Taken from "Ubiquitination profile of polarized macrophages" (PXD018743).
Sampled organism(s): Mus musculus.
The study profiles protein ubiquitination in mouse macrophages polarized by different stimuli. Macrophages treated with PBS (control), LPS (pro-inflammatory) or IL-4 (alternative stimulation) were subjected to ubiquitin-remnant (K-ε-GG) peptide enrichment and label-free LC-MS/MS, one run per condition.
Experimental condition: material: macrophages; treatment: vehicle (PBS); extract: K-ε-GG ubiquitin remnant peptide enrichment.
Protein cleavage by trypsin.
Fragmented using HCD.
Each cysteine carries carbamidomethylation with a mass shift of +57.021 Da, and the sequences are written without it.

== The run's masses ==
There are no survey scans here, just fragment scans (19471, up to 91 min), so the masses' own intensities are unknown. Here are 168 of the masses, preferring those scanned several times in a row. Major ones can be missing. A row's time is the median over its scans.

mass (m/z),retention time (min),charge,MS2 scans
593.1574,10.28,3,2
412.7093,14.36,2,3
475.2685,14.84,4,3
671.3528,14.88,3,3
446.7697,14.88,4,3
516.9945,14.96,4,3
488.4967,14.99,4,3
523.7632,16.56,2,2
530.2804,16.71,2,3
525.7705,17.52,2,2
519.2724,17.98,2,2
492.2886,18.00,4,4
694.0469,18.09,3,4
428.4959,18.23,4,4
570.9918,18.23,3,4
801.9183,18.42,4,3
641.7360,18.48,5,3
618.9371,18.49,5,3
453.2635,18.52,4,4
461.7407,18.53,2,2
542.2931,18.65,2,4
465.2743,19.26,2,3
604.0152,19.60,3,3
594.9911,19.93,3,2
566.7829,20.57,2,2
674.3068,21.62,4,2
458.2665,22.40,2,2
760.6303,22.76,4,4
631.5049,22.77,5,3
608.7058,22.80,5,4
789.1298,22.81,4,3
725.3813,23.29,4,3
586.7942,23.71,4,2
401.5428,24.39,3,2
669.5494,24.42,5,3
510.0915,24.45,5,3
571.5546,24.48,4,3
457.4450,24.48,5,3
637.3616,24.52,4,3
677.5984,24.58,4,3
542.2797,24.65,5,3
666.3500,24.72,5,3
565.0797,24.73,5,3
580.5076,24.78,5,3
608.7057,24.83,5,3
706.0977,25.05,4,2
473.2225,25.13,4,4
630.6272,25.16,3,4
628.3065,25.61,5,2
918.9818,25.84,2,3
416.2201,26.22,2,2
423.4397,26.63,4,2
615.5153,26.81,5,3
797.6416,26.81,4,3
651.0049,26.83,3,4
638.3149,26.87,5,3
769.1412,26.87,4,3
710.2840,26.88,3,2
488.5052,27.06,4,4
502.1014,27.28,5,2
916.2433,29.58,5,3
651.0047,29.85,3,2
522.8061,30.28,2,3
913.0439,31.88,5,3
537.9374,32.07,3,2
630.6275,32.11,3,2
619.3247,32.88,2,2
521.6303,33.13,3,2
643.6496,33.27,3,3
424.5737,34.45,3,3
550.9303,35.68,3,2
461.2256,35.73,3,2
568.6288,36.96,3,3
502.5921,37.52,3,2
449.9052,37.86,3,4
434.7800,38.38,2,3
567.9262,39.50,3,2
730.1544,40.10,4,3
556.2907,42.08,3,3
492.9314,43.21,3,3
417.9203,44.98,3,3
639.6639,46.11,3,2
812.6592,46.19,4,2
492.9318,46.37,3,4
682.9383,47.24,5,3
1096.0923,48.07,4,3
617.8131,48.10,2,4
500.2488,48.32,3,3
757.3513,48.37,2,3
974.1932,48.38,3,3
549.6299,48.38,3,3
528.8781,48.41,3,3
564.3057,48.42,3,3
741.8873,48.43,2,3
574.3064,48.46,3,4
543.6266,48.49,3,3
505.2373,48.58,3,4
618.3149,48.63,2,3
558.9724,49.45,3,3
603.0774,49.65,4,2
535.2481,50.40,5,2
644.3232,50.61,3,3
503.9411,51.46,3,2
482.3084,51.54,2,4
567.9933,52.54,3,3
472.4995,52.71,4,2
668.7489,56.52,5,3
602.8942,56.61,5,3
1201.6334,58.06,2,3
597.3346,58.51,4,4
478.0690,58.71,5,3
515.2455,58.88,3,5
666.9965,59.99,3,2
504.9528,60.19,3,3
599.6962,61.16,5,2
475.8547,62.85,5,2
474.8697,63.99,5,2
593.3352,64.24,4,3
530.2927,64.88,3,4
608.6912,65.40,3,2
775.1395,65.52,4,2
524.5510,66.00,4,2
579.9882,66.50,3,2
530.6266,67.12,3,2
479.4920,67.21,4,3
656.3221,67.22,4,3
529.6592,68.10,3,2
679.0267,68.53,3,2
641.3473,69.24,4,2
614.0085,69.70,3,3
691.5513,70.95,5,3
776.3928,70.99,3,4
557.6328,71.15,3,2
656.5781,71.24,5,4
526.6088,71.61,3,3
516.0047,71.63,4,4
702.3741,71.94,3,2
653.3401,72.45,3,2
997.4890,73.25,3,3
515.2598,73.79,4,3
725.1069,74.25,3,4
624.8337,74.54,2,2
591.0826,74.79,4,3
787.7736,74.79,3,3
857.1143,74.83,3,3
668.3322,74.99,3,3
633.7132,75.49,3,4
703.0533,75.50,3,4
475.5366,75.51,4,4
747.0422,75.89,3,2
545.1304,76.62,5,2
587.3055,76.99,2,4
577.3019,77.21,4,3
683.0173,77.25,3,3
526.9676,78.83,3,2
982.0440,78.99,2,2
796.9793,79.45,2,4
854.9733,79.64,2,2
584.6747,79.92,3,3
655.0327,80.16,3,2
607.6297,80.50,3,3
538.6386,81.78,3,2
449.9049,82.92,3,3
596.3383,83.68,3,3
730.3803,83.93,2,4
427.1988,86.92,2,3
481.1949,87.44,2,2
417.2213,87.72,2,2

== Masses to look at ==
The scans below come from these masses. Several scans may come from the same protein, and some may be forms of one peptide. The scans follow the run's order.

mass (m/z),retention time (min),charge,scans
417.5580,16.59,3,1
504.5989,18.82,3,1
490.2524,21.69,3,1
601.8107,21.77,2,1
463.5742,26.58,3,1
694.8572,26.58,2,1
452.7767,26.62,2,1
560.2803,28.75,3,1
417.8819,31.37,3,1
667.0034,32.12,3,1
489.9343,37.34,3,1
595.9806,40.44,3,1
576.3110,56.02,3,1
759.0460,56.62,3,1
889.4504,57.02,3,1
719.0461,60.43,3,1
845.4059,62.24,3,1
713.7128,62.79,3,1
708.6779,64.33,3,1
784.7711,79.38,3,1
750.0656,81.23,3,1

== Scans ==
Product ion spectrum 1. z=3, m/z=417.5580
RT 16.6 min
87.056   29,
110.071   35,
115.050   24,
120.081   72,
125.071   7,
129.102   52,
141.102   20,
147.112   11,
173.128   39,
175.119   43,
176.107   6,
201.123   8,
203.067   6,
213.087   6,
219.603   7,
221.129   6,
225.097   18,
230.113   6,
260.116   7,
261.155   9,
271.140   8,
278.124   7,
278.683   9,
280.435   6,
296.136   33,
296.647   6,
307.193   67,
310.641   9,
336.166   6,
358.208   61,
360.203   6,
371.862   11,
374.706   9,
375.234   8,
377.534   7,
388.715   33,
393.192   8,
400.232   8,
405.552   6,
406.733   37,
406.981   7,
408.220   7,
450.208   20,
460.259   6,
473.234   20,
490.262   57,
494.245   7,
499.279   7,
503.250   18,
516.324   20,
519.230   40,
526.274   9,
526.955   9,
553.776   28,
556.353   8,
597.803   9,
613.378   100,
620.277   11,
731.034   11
Suggested sequence: HSAPGSTPVK(+114.04)R
How sure: 99%
From: DNA polymerase epsilon catalytic subunit A (Pole, Q9WVF7)
Peak labels: 110.071: imm H, 175.119: y1, 225.097: b2, 260.116: b6-H2O 2+, 278.124: b3-H2O, 296.136: b3, 307.193: y4 2+, 310.641: b7-H2O 2+, 393.192: b4, 400.232: y2-NH3, 450.208: b5, 516.324: y3, 519.230: b6-H2O, 613.378: y4, 620.277: b7-H2O

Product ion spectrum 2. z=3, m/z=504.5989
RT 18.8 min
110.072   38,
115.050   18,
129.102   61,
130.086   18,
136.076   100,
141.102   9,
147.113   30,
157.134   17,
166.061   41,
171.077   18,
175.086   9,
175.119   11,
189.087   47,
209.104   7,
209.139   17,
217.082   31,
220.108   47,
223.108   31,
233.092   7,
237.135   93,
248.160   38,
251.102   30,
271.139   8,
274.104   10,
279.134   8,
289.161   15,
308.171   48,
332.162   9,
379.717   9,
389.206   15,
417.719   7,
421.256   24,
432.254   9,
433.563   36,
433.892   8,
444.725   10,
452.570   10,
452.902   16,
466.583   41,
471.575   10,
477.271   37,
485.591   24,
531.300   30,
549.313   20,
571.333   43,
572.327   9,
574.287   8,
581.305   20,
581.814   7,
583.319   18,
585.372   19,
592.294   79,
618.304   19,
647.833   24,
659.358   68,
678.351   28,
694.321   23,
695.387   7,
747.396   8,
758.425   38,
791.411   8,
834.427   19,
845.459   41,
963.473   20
Suggested sequence: VHALQEK(+114.04)DTQTK
How sure: 99%
From: Vacuolar protein sorting-associated protein 11 homolog (Vps11, Q91W86)
Peak labels: 110.072: imm H, 129.102: y1-H2O, 130.086: y1-NH3, 147.113: y1, 209.139: a2, 237.135: b2, 248.160: y2, 308.171: b3, 417.719: y6 2+, 421.256: b4, 471.575: y11 3+, 477.271: y4, 531.300: b5-H2O, 549.313: b5, 574.287: y5-H2O, 592.294: y5, 678.351: b6, 834.427: y6, 963.473: y7

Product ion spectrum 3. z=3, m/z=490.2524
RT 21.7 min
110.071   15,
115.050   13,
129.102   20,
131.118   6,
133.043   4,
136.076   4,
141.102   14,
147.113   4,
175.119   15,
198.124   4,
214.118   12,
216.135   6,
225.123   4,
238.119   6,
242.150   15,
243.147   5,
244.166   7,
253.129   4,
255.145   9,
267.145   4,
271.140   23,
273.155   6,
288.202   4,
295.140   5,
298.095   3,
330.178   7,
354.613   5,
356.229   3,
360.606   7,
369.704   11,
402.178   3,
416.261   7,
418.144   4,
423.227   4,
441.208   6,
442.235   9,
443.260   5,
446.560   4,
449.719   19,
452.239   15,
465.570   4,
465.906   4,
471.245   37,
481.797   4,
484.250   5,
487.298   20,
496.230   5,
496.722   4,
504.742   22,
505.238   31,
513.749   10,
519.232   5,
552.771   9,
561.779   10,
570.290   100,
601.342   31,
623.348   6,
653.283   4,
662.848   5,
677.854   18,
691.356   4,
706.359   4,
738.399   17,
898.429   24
Suggested sequence: SK(+114.04)LQCHNAQLR
How sure: 99%
From: Centrosome-associated protein CEP250 (Cep250, Q60952)
Peak labels: 110.071: imm H, 133.043: imm C(cam), 175.119: y1, 242.150: int. LQ, 288.202: y2, 298.095: int. CH, 330.178: b2, 356.229: int. K(+114.04)L, 369.704: y6 2+, 402.178: int. LQC, 416.261: y3, 441.208: y7-NH3 2+, 443.260: b3, 449.719: y7 2+, 484.250: precursor-H2O 3+, 487.298: y4, 505.238: y8-NH3 2+, 513.749: y8 2+, 561.779: y9-NH3 2+, 570.290: y9 2+, 601.342: y5, 691.356: y10 2+, 738.399: y6, 898.429: y7

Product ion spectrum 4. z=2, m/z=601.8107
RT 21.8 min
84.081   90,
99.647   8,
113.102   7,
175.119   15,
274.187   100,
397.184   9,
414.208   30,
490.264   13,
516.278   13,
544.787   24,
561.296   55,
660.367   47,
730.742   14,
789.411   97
Suggested sequence: NGK(+114.04)EVATDVR
How sure: 99%
From: Cold shock domain-containing protein E1 (Csde1, Q91W50)
Peak labels: 175.119: y1, 274.187: y2, 397.184: b3-NH3, 414.208: b3, 490.264: y4, 516.278: y8 2+, 544.787: y9 2+, 561.296: y5, 660.367: y6, 789.411: y7

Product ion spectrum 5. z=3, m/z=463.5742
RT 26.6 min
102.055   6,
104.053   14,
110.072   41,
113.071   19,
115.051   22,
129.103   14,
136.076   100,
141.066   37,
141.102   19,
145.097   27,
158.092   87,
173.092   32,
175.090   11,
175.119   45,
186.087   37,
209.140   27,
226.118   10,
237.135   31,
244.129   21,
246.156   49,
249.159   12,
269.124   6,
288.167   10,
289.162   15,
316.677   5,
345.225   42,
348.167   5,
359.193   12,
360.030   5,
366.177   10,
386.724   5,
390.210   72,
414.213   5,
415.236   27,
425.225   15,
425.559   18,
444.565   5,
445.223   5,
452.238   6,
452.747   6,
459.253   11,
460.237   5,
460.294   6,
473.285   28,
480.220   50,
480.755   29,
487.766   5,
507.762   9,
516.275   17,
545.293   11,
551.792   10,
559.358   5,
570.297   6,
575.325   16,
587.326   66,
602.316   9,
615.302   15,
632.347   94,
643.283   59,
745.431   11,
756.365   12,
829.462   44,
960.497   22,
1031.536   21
Suggested sequence: NATAAMK(+114.04)NQVAR
How sure: 99%
From: Runt-related transcription factor (Runx1, Q3UM65)
Peak labels: 104.053: imm M, 158.092: a2, 175.119: y1, 186.087: b2, 226.118: int. ATA-H2O, 244.129: int. ATA, 246.156: y2, 269.124: b3-H2O, 345.225: y3, 415.236: y6 2+, 425.559: y11 3+, 445.223: int. AMK(+114.04), 473.285: y4, 480.755: y7 2+, 507.762: y8-NH3 2+, 516.275: y8 2+, 551.792: y9 2+, 570.297: y5-NH3, 587.326: y5, 602.316: y10 2+, 829.462: y6, 960.497: y7, 1031.536: y8

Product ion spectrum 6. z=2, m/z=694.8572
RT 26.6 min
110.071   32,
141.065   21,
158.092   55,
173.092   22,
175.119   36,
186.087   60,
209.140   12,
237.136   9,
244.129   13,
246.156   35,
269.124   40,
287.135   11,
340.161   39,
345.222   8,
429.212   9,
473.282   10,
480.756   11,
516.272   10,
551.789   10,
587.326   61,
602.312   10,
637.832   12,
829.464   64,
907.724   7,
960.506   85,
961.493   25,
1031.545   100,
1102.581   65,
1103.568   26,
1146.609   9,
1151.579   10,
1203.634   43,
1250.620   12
Same neutral mass as scan 5, in a different charge state and at about the same time. Recurring here: that scan's y5, y6, y7, y7 2+, y8, y8 2+, y9 2+ and y10 2+.
Suggested sequence: NATAAMK(+114.04)NQVAR
How sure: 99%
From: Runt-related transcription factor (Runx1, Q3UM65)
Peak labels: 158.092: a2, 173.092: int. AT, 175.119: y1, 186.087: b2, 244.129: int. ATA, 246.156: y2, 269.124: b3-H2O, 287.135: b3, 340.161: b4-H2O, 345.222: y3, 429.212: b5, 473.282: y4, 480.756: y7 2+, 516.272: y8 2+, 551.789: y9 2+, 587.326: y5, 602.312: y10 2+, 637.832: y11 2+, 829.464: y6, 960.506: y7, 1031.545: y8, 1102.581: y9, 1203.634: y10

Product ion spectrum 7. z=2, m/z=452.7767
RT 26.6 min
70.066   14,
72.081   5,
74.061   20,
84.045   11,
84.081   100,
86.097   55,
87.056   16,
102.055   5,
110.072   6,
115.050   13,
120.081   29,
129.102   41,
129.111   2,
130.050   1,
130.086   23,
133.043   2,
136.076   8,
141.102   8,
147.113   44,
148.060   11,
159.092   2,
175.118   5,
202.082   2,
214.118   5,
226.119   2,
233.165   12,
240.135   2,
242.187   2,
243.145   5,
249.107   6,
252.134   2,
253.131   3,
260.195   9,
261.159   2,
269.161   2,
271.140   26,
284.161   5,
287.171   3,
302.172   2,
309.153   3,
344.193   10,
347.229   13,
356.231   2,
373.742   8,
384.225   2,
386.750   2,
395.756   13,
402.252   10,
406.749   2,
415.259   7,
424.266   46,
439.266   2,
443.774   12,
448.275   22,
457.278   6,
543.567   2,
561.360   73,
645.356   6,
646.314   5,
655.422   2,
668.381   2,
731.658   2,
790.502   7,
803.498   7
Suggested sequence: TK(+114.04)LTSLK
How sure: 99%
From: DNA polymerase epsilon catalytic subunit A (Pole, Q9WVF7)
Peak labels: 74.061: a1, 84.081: imm K-NH3, 86.097: imm L/I, 129.102: y1-H2O, 130.086: y1-NH3, 147.113: y1, 242.187: y2-H2O, 260.195: y2, 284.161: int. LTS-H2O, 302.172: int. LTS, 344.193: b2, 347.229: y3, 356.231: int. K(+114.04)L, 402.252: y6 2+, 439.266: b3-H2O, 443.774: precursor-H2O 2+, 448.275: y4, 457.278: b3, 561.360: y5, 645.356: b5, 803.498: y6

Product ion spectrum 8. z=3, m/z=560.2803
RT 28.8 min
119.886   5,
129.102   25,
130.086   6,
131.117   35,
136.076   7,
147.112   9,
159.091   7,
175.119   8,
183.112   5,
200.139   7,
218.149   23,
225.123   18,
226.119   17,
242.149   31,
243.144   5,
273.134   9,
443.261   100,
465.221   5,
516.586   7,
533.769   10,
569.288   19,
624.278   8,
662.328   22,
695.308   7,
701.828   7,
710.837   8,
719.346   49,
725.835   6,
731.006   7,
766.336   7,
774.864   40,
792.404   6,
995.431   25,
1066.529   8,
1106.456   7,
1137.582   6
Suggested sequence: LQNWAHEK(+114.04)DPQAK
How sure: 99%
From: Vacuolar protein sorting-associated protein 11 homolog (Vps11, Q91W86)
Peak labels: 129.102: y1-H2O, 130.086: y1-NH3, 147.112: y1, 159.091: imm W, 200.139: y2-H2O, 218.149: y2, 225.123: b2-NH3, 226.119: int. PQ, 242.149: b2, 443.261: y4, 533.769: y8 2+, 569.288: y9 2+, 624.278: int. HEK(+114.04)D, 662.328: y10 2+, 710.837: y11-NH3 2+, 719.346: y11 2+, 774.864: y12-NH3 2+, 1066.529: y8, 1137.582: y9

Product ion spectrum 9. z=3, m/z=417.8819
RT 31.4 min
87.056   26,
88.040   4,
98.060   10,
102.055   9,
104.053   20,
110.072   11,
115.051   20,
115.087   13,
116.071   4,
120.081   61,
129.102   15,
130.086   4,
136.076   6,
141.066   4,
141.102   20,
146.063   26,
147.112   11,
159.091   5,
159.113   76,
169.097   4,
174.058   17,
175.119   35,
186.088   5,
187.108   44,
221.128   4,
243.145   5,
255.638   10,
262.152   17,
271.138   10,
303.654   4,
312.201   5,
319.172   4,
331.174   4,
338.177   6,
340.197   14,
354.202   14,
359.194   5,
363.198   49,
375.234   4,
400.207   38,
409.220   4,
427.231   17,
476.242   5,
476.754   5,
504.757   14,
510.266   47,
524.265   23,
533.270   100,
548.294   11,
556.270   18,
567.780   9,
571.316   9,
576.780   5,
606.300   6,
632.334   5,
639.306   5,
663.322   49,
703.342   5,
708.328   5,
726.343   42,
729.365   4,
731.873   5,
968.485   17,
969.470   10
Suggested sequence: VSPK(+114.04)SEFTSR
How sure: 99%
From: Vacuolar protein sorting-associated protein 11 homolog (Vps11, Q91W86)
Peak labels: 102.055: imm E, 120.081: imm F, 159.113: a2, 169.097: b2-H2O, 175.119: y1, 187.108: b2, 255.638: y4 2+, 262.152: y2, 312.201: int. PK(+114.04)-CO, 340.197: int. PK(+114.04), 363.198: y3, 409.220: int. SPK(+114.04)-H2O, 427.231: int. SPK(+114.04), 510.266: y4, 524.265: y8-H2O 2+, 533.270: y8 2+, 556.270: int. PK(+114.04)SE, 567.780: y9-H2O 2+, 576.780: y9 2+, 639.306: y5, 703.342: int. PK(+114.04)SEF, 708.328: y6-H2O, 726.343: y6, 968.485: y7

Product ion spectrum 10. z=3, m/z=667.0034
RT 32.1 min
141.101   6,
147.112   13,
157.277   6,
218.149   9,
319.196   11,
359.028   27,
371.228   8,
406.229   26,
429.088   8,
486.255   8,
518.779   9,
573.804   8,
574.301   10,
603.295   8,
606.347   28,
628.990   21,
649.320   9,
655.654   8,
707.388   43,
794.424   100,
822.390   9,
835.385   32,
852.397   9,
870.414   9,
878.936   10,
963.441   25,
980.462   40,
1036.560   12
Suggested sequence: KLEDYGEQK(+114.04)STSISTAK
How sure: 99%
From: DNA polymerase epsilon catalytic subunit A (Pole, Q9WVF7)
Peak labels: 147.112: y1, 218.149: y2, 319.196: y3, 371.228: b3, 406.229: y4, 486.255: b4, 518.779: y9 2+, 573.804: y10-H2O 2+, 574.301: y10-NH3 2+, 603.295: b9 2+, 606.347: y6, 649.320: b5, 707.388: y7, 794.424: y8, 835.385: b7, 870.414: y15-H2O 2+, 963.441: b8, 1036.560: y9

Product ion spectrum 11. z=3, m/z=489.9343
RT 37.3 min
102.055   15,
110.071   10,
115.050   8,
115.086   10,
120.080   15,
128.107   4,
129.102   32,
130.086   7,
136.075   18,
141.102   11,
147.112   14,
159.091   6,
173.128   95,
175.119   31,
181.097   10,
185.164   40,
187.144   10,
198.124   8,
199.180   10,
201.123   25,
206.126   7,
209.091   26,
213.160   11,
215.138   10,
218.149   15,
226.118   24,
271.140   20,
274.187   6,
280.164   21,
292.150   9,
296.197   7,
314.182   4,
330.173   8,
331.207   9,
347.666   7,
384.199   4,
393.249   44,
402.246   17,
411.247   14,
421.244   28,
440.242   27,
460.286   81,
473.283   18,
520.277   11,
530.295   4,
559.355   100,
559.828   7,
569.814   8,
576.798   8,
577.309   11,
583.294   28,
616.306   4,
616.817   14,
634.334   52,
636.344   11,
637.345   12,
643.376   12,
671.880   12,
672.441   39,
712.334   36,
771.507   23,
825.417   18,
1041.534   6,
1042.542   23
Suggested sequence: SK(+114.04)VTLLEGDHVR
How sure: 99%
From: Cold shock domain-containing protein E1 (Csde1, Q91W50)
Peak labels: 102.055: imm E, 110.071: imm H, 175.119: y1, 206.126: y3 2+, 274.187: y2, 292.150: y5 2+, 330.173: b2, 347.666: y6-H2O 2+, 411.247: y3, 520.277: y9 2+, 530.295: b4, 569.814: y10 2+, 583.294: y5, 643.376: b5, 712.334: y6, 825.417: y7

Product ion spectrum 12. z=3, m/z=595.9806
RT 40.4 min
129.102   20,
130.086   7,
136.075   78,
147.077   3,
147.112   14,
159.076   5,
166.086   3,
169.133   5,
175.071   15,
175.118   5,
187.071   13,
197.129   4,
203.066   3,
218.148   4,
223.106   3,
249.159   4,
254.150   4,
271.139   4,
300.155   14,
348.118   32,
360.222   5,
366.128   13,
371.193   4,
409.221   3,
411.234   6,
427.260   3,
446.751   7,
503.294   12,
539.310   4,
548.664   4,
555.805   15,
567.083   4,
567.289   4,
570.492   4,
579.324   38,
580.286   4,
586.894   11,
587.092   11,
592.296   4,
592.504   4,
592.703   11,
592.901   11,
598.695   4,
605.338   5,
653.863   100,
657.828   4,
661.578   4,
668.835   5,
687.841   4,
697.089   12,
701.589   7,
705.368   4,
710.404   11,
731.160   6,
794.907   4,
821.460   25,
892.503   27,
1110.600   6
Suggested sequence: DSYLPVGSHNLK(+114.04)AAAK picked at isotope +1
How sure: 99%
From: DNA polymerase epsilon catalytic subunit A (Pole, Q9WVF7)
Peak labels: 129.102: y1-H2O, 130.086: y1-NH3, 136.075: imm Y, 147.112: y1, 169.133: int. PV-CO, 175.071: a2, 197.129: int. PV, 203.066: b2, 218.148: y2, 254.150: int. PVG, 348.118: b3-H2O, 360.222: y4, 366.128: b3, 555.805: y10 2+, 592.296: b11 2+, 605.338: y11 2+, 653.863: y12 2+, 710.404: y13 2+, 1110.600: y10

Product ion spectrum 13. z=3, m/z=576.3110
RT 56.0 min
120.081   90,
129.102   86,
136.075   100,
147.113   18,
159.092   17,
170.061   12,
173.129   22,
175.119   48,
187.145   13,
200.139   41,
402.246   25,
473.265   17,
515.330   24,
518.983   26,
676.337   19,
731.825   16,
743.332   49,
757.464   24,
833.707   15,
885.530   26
Suggested sequence: DDLRDQVQK(+114.04)LVQR
How sure: 98%
From: Centrosome-associated protein CEP250 (Cep250, Q60952)
Peak labels: 175.119: y1, 402.246: y3, 515.330: y4, 743.332: b6, 757.464: y5, 885.530: y6

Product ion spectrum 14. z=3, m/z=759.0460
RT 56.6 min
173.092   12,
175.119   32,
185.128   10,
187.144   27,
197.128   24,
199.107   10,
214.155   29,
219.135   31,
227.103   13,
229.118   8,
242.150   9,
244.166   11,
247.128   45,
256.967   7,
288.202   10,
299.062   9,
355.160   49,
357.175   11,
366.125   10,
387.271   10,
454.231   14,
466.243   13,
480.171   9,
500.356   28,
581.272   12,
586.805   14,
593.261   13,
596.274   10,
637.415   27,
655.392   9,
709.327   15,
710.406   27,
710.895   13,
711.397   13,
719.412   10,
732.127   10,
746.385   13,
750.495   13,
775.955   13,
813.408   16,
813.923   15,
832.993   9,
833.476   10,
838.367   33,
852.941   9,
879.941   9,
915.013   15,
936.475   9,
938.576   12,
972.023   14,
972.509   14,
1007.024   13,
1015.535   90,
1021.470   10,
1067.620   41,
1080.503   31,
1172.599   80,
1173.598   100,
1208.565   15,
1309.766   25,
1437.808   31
Suggested sequence: QLLDQVEQIQK(+114.04)EQDYQR
How sure: 99%
From: Transmembrane emp24 domain-containing protein 4 (Tmed4, Q8R1V4)
Peak labels: 175.119: y1, 214.155: a2, 242.150: b2, 466.243: y3, 581.272: y4, 596.274: y8-NH3 2+, 709.327: y5, 838.367: y6, 936.475: b8-H2O, 1080.503: y7, 1208.565: y8

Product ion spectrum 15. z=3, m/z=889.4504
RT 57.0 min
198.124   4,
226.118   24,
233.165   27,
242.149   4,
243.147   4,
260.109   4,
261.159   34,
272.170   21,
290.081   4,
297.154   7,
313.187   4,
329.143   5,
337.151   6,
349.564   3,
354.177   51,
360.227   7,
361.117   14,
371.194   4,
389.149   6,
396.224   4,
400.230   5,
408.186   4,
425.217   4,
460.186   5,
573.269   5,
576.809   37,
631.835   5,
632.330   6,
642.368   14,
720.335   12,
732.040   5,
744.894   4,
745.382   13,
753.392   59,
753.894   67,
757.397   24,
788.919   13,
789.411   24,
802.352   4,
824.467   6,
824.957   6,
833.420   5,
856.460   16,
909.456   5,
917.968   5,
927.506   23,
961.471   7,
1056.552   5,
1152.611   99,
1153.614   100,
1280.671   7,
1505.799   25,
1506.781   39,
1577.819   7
Suggested sequence: LFVCEALQEAPGAQPQAVDK(+114.04)QPR
How sure: 99%
From: Intraflagellar transport protein 140 homolog (Ift140, E9PY46)
Peak labels: 198.124: int. QP-CO, 226.118: int. QP, 233.165: a2, 242.149: int. LQ, 243.147: b2-H2O, 261.159: b2, 272.170: y2, 290.081: int. CE, 297.154: int. AQP, 313.187: int. ALQ, 329.143: int. QEA, 354.177: int. QPQ, 360.227: b3, 361.117: int. CEA, 371.194: int. LQE, 389.149: int. VCE, 396.224: int. PQAV, 400.230: y3, 425.217: int. AQPQ, 460.186: int. VCEA, 576.809: y9 2+, 631.835: y10-H2O 2+, 632.330: y10-NH3 2+, 642.368: y4, 720.335: b6, 753.392: y13 2+, 753.894: y13 2+ isotope, 757.397: y5, 788.919: y14 2+, 833.420: b7, 856.460: y6, 927.506: y7, 961.471: b8, 1152.611: y9, 1153.614: y9 isotope, 1280.671: y10

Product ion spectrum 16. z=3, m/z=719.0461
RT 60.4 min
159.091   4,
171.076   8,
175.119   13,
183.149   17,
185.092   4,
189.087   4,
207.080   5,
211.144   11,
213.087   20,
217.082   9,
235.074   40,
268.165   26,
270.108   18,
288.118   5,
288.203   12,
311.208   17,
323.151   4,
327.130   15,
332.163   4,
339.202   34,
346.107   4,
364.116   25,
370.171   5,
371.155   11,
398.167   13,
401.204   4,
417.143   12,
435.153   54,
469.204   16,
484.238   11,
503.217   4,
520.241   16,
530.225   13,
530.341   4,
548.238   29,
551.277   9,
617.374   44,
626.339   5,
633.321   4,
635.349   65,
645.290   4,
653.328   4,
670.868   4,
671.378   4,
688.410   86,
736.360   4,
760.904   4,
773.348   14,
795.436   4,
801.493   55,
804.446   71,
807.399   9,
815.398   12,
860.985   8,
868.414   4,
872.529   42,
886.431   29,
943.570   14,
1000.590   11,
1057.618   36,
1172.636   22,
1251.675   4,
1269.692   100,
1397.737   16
Suggested sequence: M(+15.99)SEALPLGAPDGGAALASK(+114.04)LR
How sure: 99%
From: Runt-related transcription factor (Runx1, Q3UM65)
Peak labels: 171.076: b2-CH4SO, 175.119: y1, 183.149: int. LP-CO, 185.092: int. PD-CO, 189.087: int. SE-CO, 207.080: a2, 211.144: int. LP, 213.087: int. PD, 217.082: int. SE, 235.074: b2, 268.165: int. PLG, 270.108: int. PDG, 288.118: int. SEA, 288.203: y2, 327.130: int. PDGG, 339.202: int. PLGA, 346.107: b3-H2O, 364.116: b3, 371.155: b4-CH4SO, 398.167: int. PDGGA, 401.204: int. SEAL, 417.143: b4-H2O, 435.153: b4, 469.204: int. PDGGAA, 484.238: b5-CH4SO, 520.241: a5, 530.225: b5-H2O, 530.341: y3, 548.238: b5, 617.374: y4, 626.339: y12-H2O 2+, 635.349: y12 2+, 645.290: b6, 670.868: y13 2+, 671.378: y5-NH3, 688.410: y5, 795.436: y16-H2O 2+, 801.493: y6, 804.446: y16 2+, 815.398: b8, 860.985: y17 2+, 868.414: b9-H2O, 872.529: y7, 886.431: b9, 943.570: y8, 1000.590: y9, 1057.618: y10, 1172.636: y11, 1251.675: y12-H2O, 1269.692: y12, 1397.737: y14

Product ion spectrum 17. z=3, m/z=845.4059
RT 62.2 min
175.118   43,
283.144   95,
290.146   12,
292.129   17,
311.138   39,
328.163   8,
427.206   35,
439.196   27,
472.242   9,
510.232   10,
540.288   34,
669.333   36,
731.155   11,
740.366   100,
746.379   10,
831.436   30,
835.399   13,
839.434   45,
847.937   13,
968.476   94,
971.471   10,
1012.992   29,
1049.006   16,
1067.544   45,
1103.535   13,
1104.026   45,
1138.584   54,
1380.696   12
Suggested sequence: FYQASDQWQK(+114.04)AVEVAELHDR
How sure: 99%
From: Intraflagellar transport protein 140 homolog (Ift140, E9PY46)
Peak labels: 175.118: y1, 283.144: a2, 290.146: y2, 292.129: int. YQ, 311.138: b2, 427.206: y3, 439.196: b3, 510.232: b4, 540.288: y4, 669.333: y5, 740.366: y6, 746.379: y12-NH3 2+, 839.434: y7, 847.937: y13 2+, 968.476: y8, 1012.992: y16 2+, 1067.544: y9, 1103.535: y18-H2O 2+, 1104.026: y18-NH3 2+, 1138.584: y10

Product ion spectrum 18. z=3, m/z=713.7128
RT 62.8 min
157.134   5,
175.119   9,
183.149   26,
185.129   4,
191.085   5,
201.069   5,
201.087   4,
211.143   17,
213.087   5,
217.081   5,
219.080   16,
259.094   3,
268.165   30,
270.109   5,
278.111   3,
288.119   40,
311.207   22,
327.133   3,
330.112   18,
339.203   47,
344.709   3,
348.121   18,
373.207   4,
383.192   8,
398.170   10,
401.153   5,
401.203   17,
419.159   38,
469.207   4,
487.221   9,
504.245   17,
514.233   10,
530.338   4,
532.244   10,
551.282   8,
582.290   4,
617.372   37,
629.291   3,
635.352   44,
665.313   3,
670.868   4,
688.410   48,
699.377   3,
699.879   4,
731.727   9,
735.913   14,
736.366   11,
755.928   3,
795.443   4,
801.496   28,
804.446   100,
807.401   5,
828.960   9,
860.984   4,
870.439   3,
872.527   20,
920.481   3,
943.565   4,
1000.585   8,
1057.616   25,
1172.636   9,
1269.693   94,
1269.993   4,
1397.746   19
Compared with scan 16, this peptide measures about 16.00 Da lighter. The peaks in common include scan 16's y10, y11, y12, y12 2+, y13 2+, y14, y16 2+ and y17 2+. Moved by the same mass: scan 16's b2 to 219.080, b3 to 348.121, b4 to 419.159, b5 to 532.244, b6 to 629.291.
Suggested sequence: MSEALPLGAPDGGAALASK(+114.04)LR
How sure: 99%
From: Runt-related transcription factor (Runx1, Q3UM65)
Peak labels: 157.134: int. AL-CO, 175.119: y1, 183.149: int. LP-CO, 185.129: int. AL, 191.085: a2, 201.069: b2-H2O, 201.087: int. EA, 211.143: int. LP, 213.087: int. PD, 217.081: int. SE, 219.080: b2, 268.165: int. PLG, 270.109: int. PDG, 288.119: int. SEA, 330.112: b3-H2O, 339.203: int. PLGA, 344.709: y5 2+, 348.121: b3, 398.170: int. PDGGA, 401.153: b4-H2O, 401.203: int. SEAL, 419.159: b4, 469.207: int. PDGGAA, 504.245: a5, 514.233: b5-H2O, 530.338: y3, 532.244: b5, 551.282: int. PLGAPD, 617.372: y4, 629.291: b6, 635.352: y12 2+, 670.868: y13 2+, 688.410: y5, 699.377: y14 2+, 699.879: y14 2+ isotope, 755.928: y15 2+, 795.443: y16-H2O 2+, 801.496: y6, 804.446: y16 2+, 860.984: y17 2+, 870.439: b9, 872.527: y7, 943.565: y8, 1000.585: y9, 1057.616: y10, 1172.636: y11, 1269.693: y12, 1397.746: y14

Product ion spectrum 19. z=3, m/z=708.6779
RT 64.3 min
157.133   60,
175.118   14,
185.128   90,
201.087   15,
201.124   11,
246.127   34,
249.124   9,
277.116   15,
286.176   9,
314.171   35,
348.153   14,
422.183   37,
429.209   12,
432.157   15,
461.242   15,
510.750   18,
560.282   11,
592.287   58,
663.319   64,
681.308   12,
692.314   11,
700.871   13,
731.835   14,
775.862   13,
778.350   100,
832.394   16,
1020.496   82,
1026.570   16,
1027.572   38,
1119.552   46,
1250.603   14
Suggested sequence: LAEFLGDQMVK(+114.04)DAGLSCR
How sure: 99%
From: DNA polymerase epsilon catalytic subunit A (Pole, Q9WVF7)
Peak labels: 157.133: a2, 175.118: y1, 185.128: b2, 201.087: int. AE, 201.124: int. LS, 249.124: int. EF-CO, 277.116: int. EF, 286.176: a3, 314.171: b3, 348.153: int. AEF, 422.183: y3, 429.209: int. K(+114.04)DA, 432.157: int. GDQM, 461.242: b4, 510.750: y8 2+, 560.282: y9 2+, 592.287: y5, 663.319: y6, 681.308: y11-NH3 2+, 775.862: y13 2+, 778.350: y7, 832.394: y14 2+, 1020.496: y8, 1119.552: y9, 1250.603: y10

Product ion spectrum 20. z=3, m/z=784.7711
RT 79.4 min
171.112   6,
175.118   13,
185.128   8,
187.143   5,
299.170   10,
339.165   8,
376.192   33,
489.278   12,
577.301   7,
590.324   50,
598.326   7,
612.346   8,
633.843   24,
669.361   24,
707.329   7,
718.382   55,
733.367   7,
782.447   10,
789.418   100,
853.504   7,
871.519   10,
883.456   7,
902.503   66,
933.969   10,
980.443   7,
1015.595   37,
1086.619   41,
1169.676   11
Suggested sequence: VAQGK(+114.04)ALQENLALLAQTLSNR
How sure: 99%
From: Centrosome-associated protein CEP250 (Cep250, Q60952)
Peak labels: 171.112: b2, 175.118: y1, 185.128: int. AL, 299.170: b3, 339.165: b4-NH3, 376.192: y3, 489.278: y4, 577.301: b10 2+, 590.324: y5, 598.326: b5, 633.843: b11 2+, 669.361: b6, 718.382: y6, 782.447: b7, 789.418: y7, 902.503: y8, 1015.595: y9, 1086.619: y10

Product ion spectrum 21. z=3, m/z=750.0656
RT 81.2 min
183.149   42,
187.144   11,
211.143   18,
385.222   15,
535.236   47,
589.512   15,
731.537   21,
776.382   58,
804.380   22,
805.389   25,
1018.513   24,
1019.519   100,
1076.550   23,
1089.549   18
Suggested sequence: LPPPGEDLVQLAK(+114.04)AAVSGDEK
How sure: 90%
From: Intraflagellar transport protein 140 homolog (Ift140, E9PY46)
Peak labels: 183.149: a2, 211.143: b2, 535.236: y5, 776.382: y8, 1018.513: y9, 1019.519: y19 2+, 1089.549: y10

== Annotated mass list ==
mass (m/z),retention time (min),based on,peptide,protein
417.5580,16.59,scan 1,HSAPGSTPVK(+114.04)R,Pole
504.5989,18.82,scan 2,VHALQEK(+114.04)DTQTK,Vps11
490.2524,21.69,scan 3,SK(+114.04)LQCHNAQLR,Cep250
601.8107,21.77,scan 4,NGK(+114.04)EVATDVR,Csde1
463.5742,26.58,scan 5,NATAAMK(+114.04)NQVAR,Runx1
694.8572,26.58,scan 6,NATAAMK(+114.04)NQVAR,Runx1
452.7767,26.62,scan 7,TK(+114.04)LTSLK,Pole
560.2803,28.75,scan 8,LQNWAHEK(+114.04)DPQAK,Vps11
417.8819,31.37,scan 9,VSPK(+114.04)SEFTSR,Vps11
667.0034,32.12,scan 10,KLEDYGEQK(+114.04)STSISTAK,Pole
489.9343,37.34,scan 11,SK(+114.04)VTLLEGDHVR,Csde1
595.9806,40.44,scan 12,DSYLPVGSHNLK(+114.04)AAAK picked at isotope +1,Pole
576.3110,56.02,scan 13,DDLRDQVQK(+114.04)LVQR,Cep250
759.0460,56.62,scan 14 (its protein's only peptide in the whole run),QLLDQVEQIQK(+114.04)EQDYQR,Tmed4 (rests on one peptide)
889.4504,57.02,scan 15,LFVCEALQEAPGAQPQAVDK(+114.04)QPR,Ift140
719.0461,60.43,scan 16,M(+15.99)SEALPLGAPDGGAALASK(+114.04)LR,Runx1
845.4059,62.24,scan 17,FYQASDQWQK(+114.04)AVEVAELHDR,Ift140
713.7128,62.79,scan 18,MSEALPLGAPDGGAALASK(+114.04)LR,Runx1
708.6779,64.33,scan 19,LAEFLGDQMVK(+114.04)DAGLSCR,Pole
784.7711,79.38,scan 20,VAQGK(+114.04)ALQENLALLAQTLSNR,Cep250
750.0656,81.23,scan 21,LPPPGEDLVQLAK(+114.04)AAVSGDEK,Ift140

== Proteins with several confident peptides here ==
- Scans 1, 7, 10, 12 and 19: 5 peptides of DNA polymerase epsilon catalytic subunit A (Pole, Q9WVF7). These scans cover residues 414-429, 605-611, 1042-1058, 1060-1077 and 2014-2024 of its 2283 residues.
- Scans 2, 8 and 9: 3 peptides of Vacuolar protein sorting-associated protein 11 homolog (Vps11, Q91W86). These scans cover residues 292-301, 349-360 and 631-643 of its 941 residues.
- Scans 3, 13 and 20: 3 peptides of Centrosome-associated protein CEP250 (Cep250, Q60952). These scans cover residues 1252-1264, 1405-1425 and 2257-2267 of its 2414 residues.
- Scans 4 and 11: 2 peptides of Cold shock domain-containing protein E1 (Csde1, Q91W50). These scans cover residues 237-246 and 306-317 of its 798 residues.
- Scans 5, 6, 16 and 18: 2 peptides of Runt-related transcription factor (Runx1, Q3UM65). These scans cover residues 39-59 and 133-144 of its 465 residues.
- Scans 15, 17 and 21: 3 peptides of Intraflagellar transport protein 140 homolog (Ift140, E9PY46). These scans cover residues 159-179, 660-682 and 879-898 of its 1464 residues.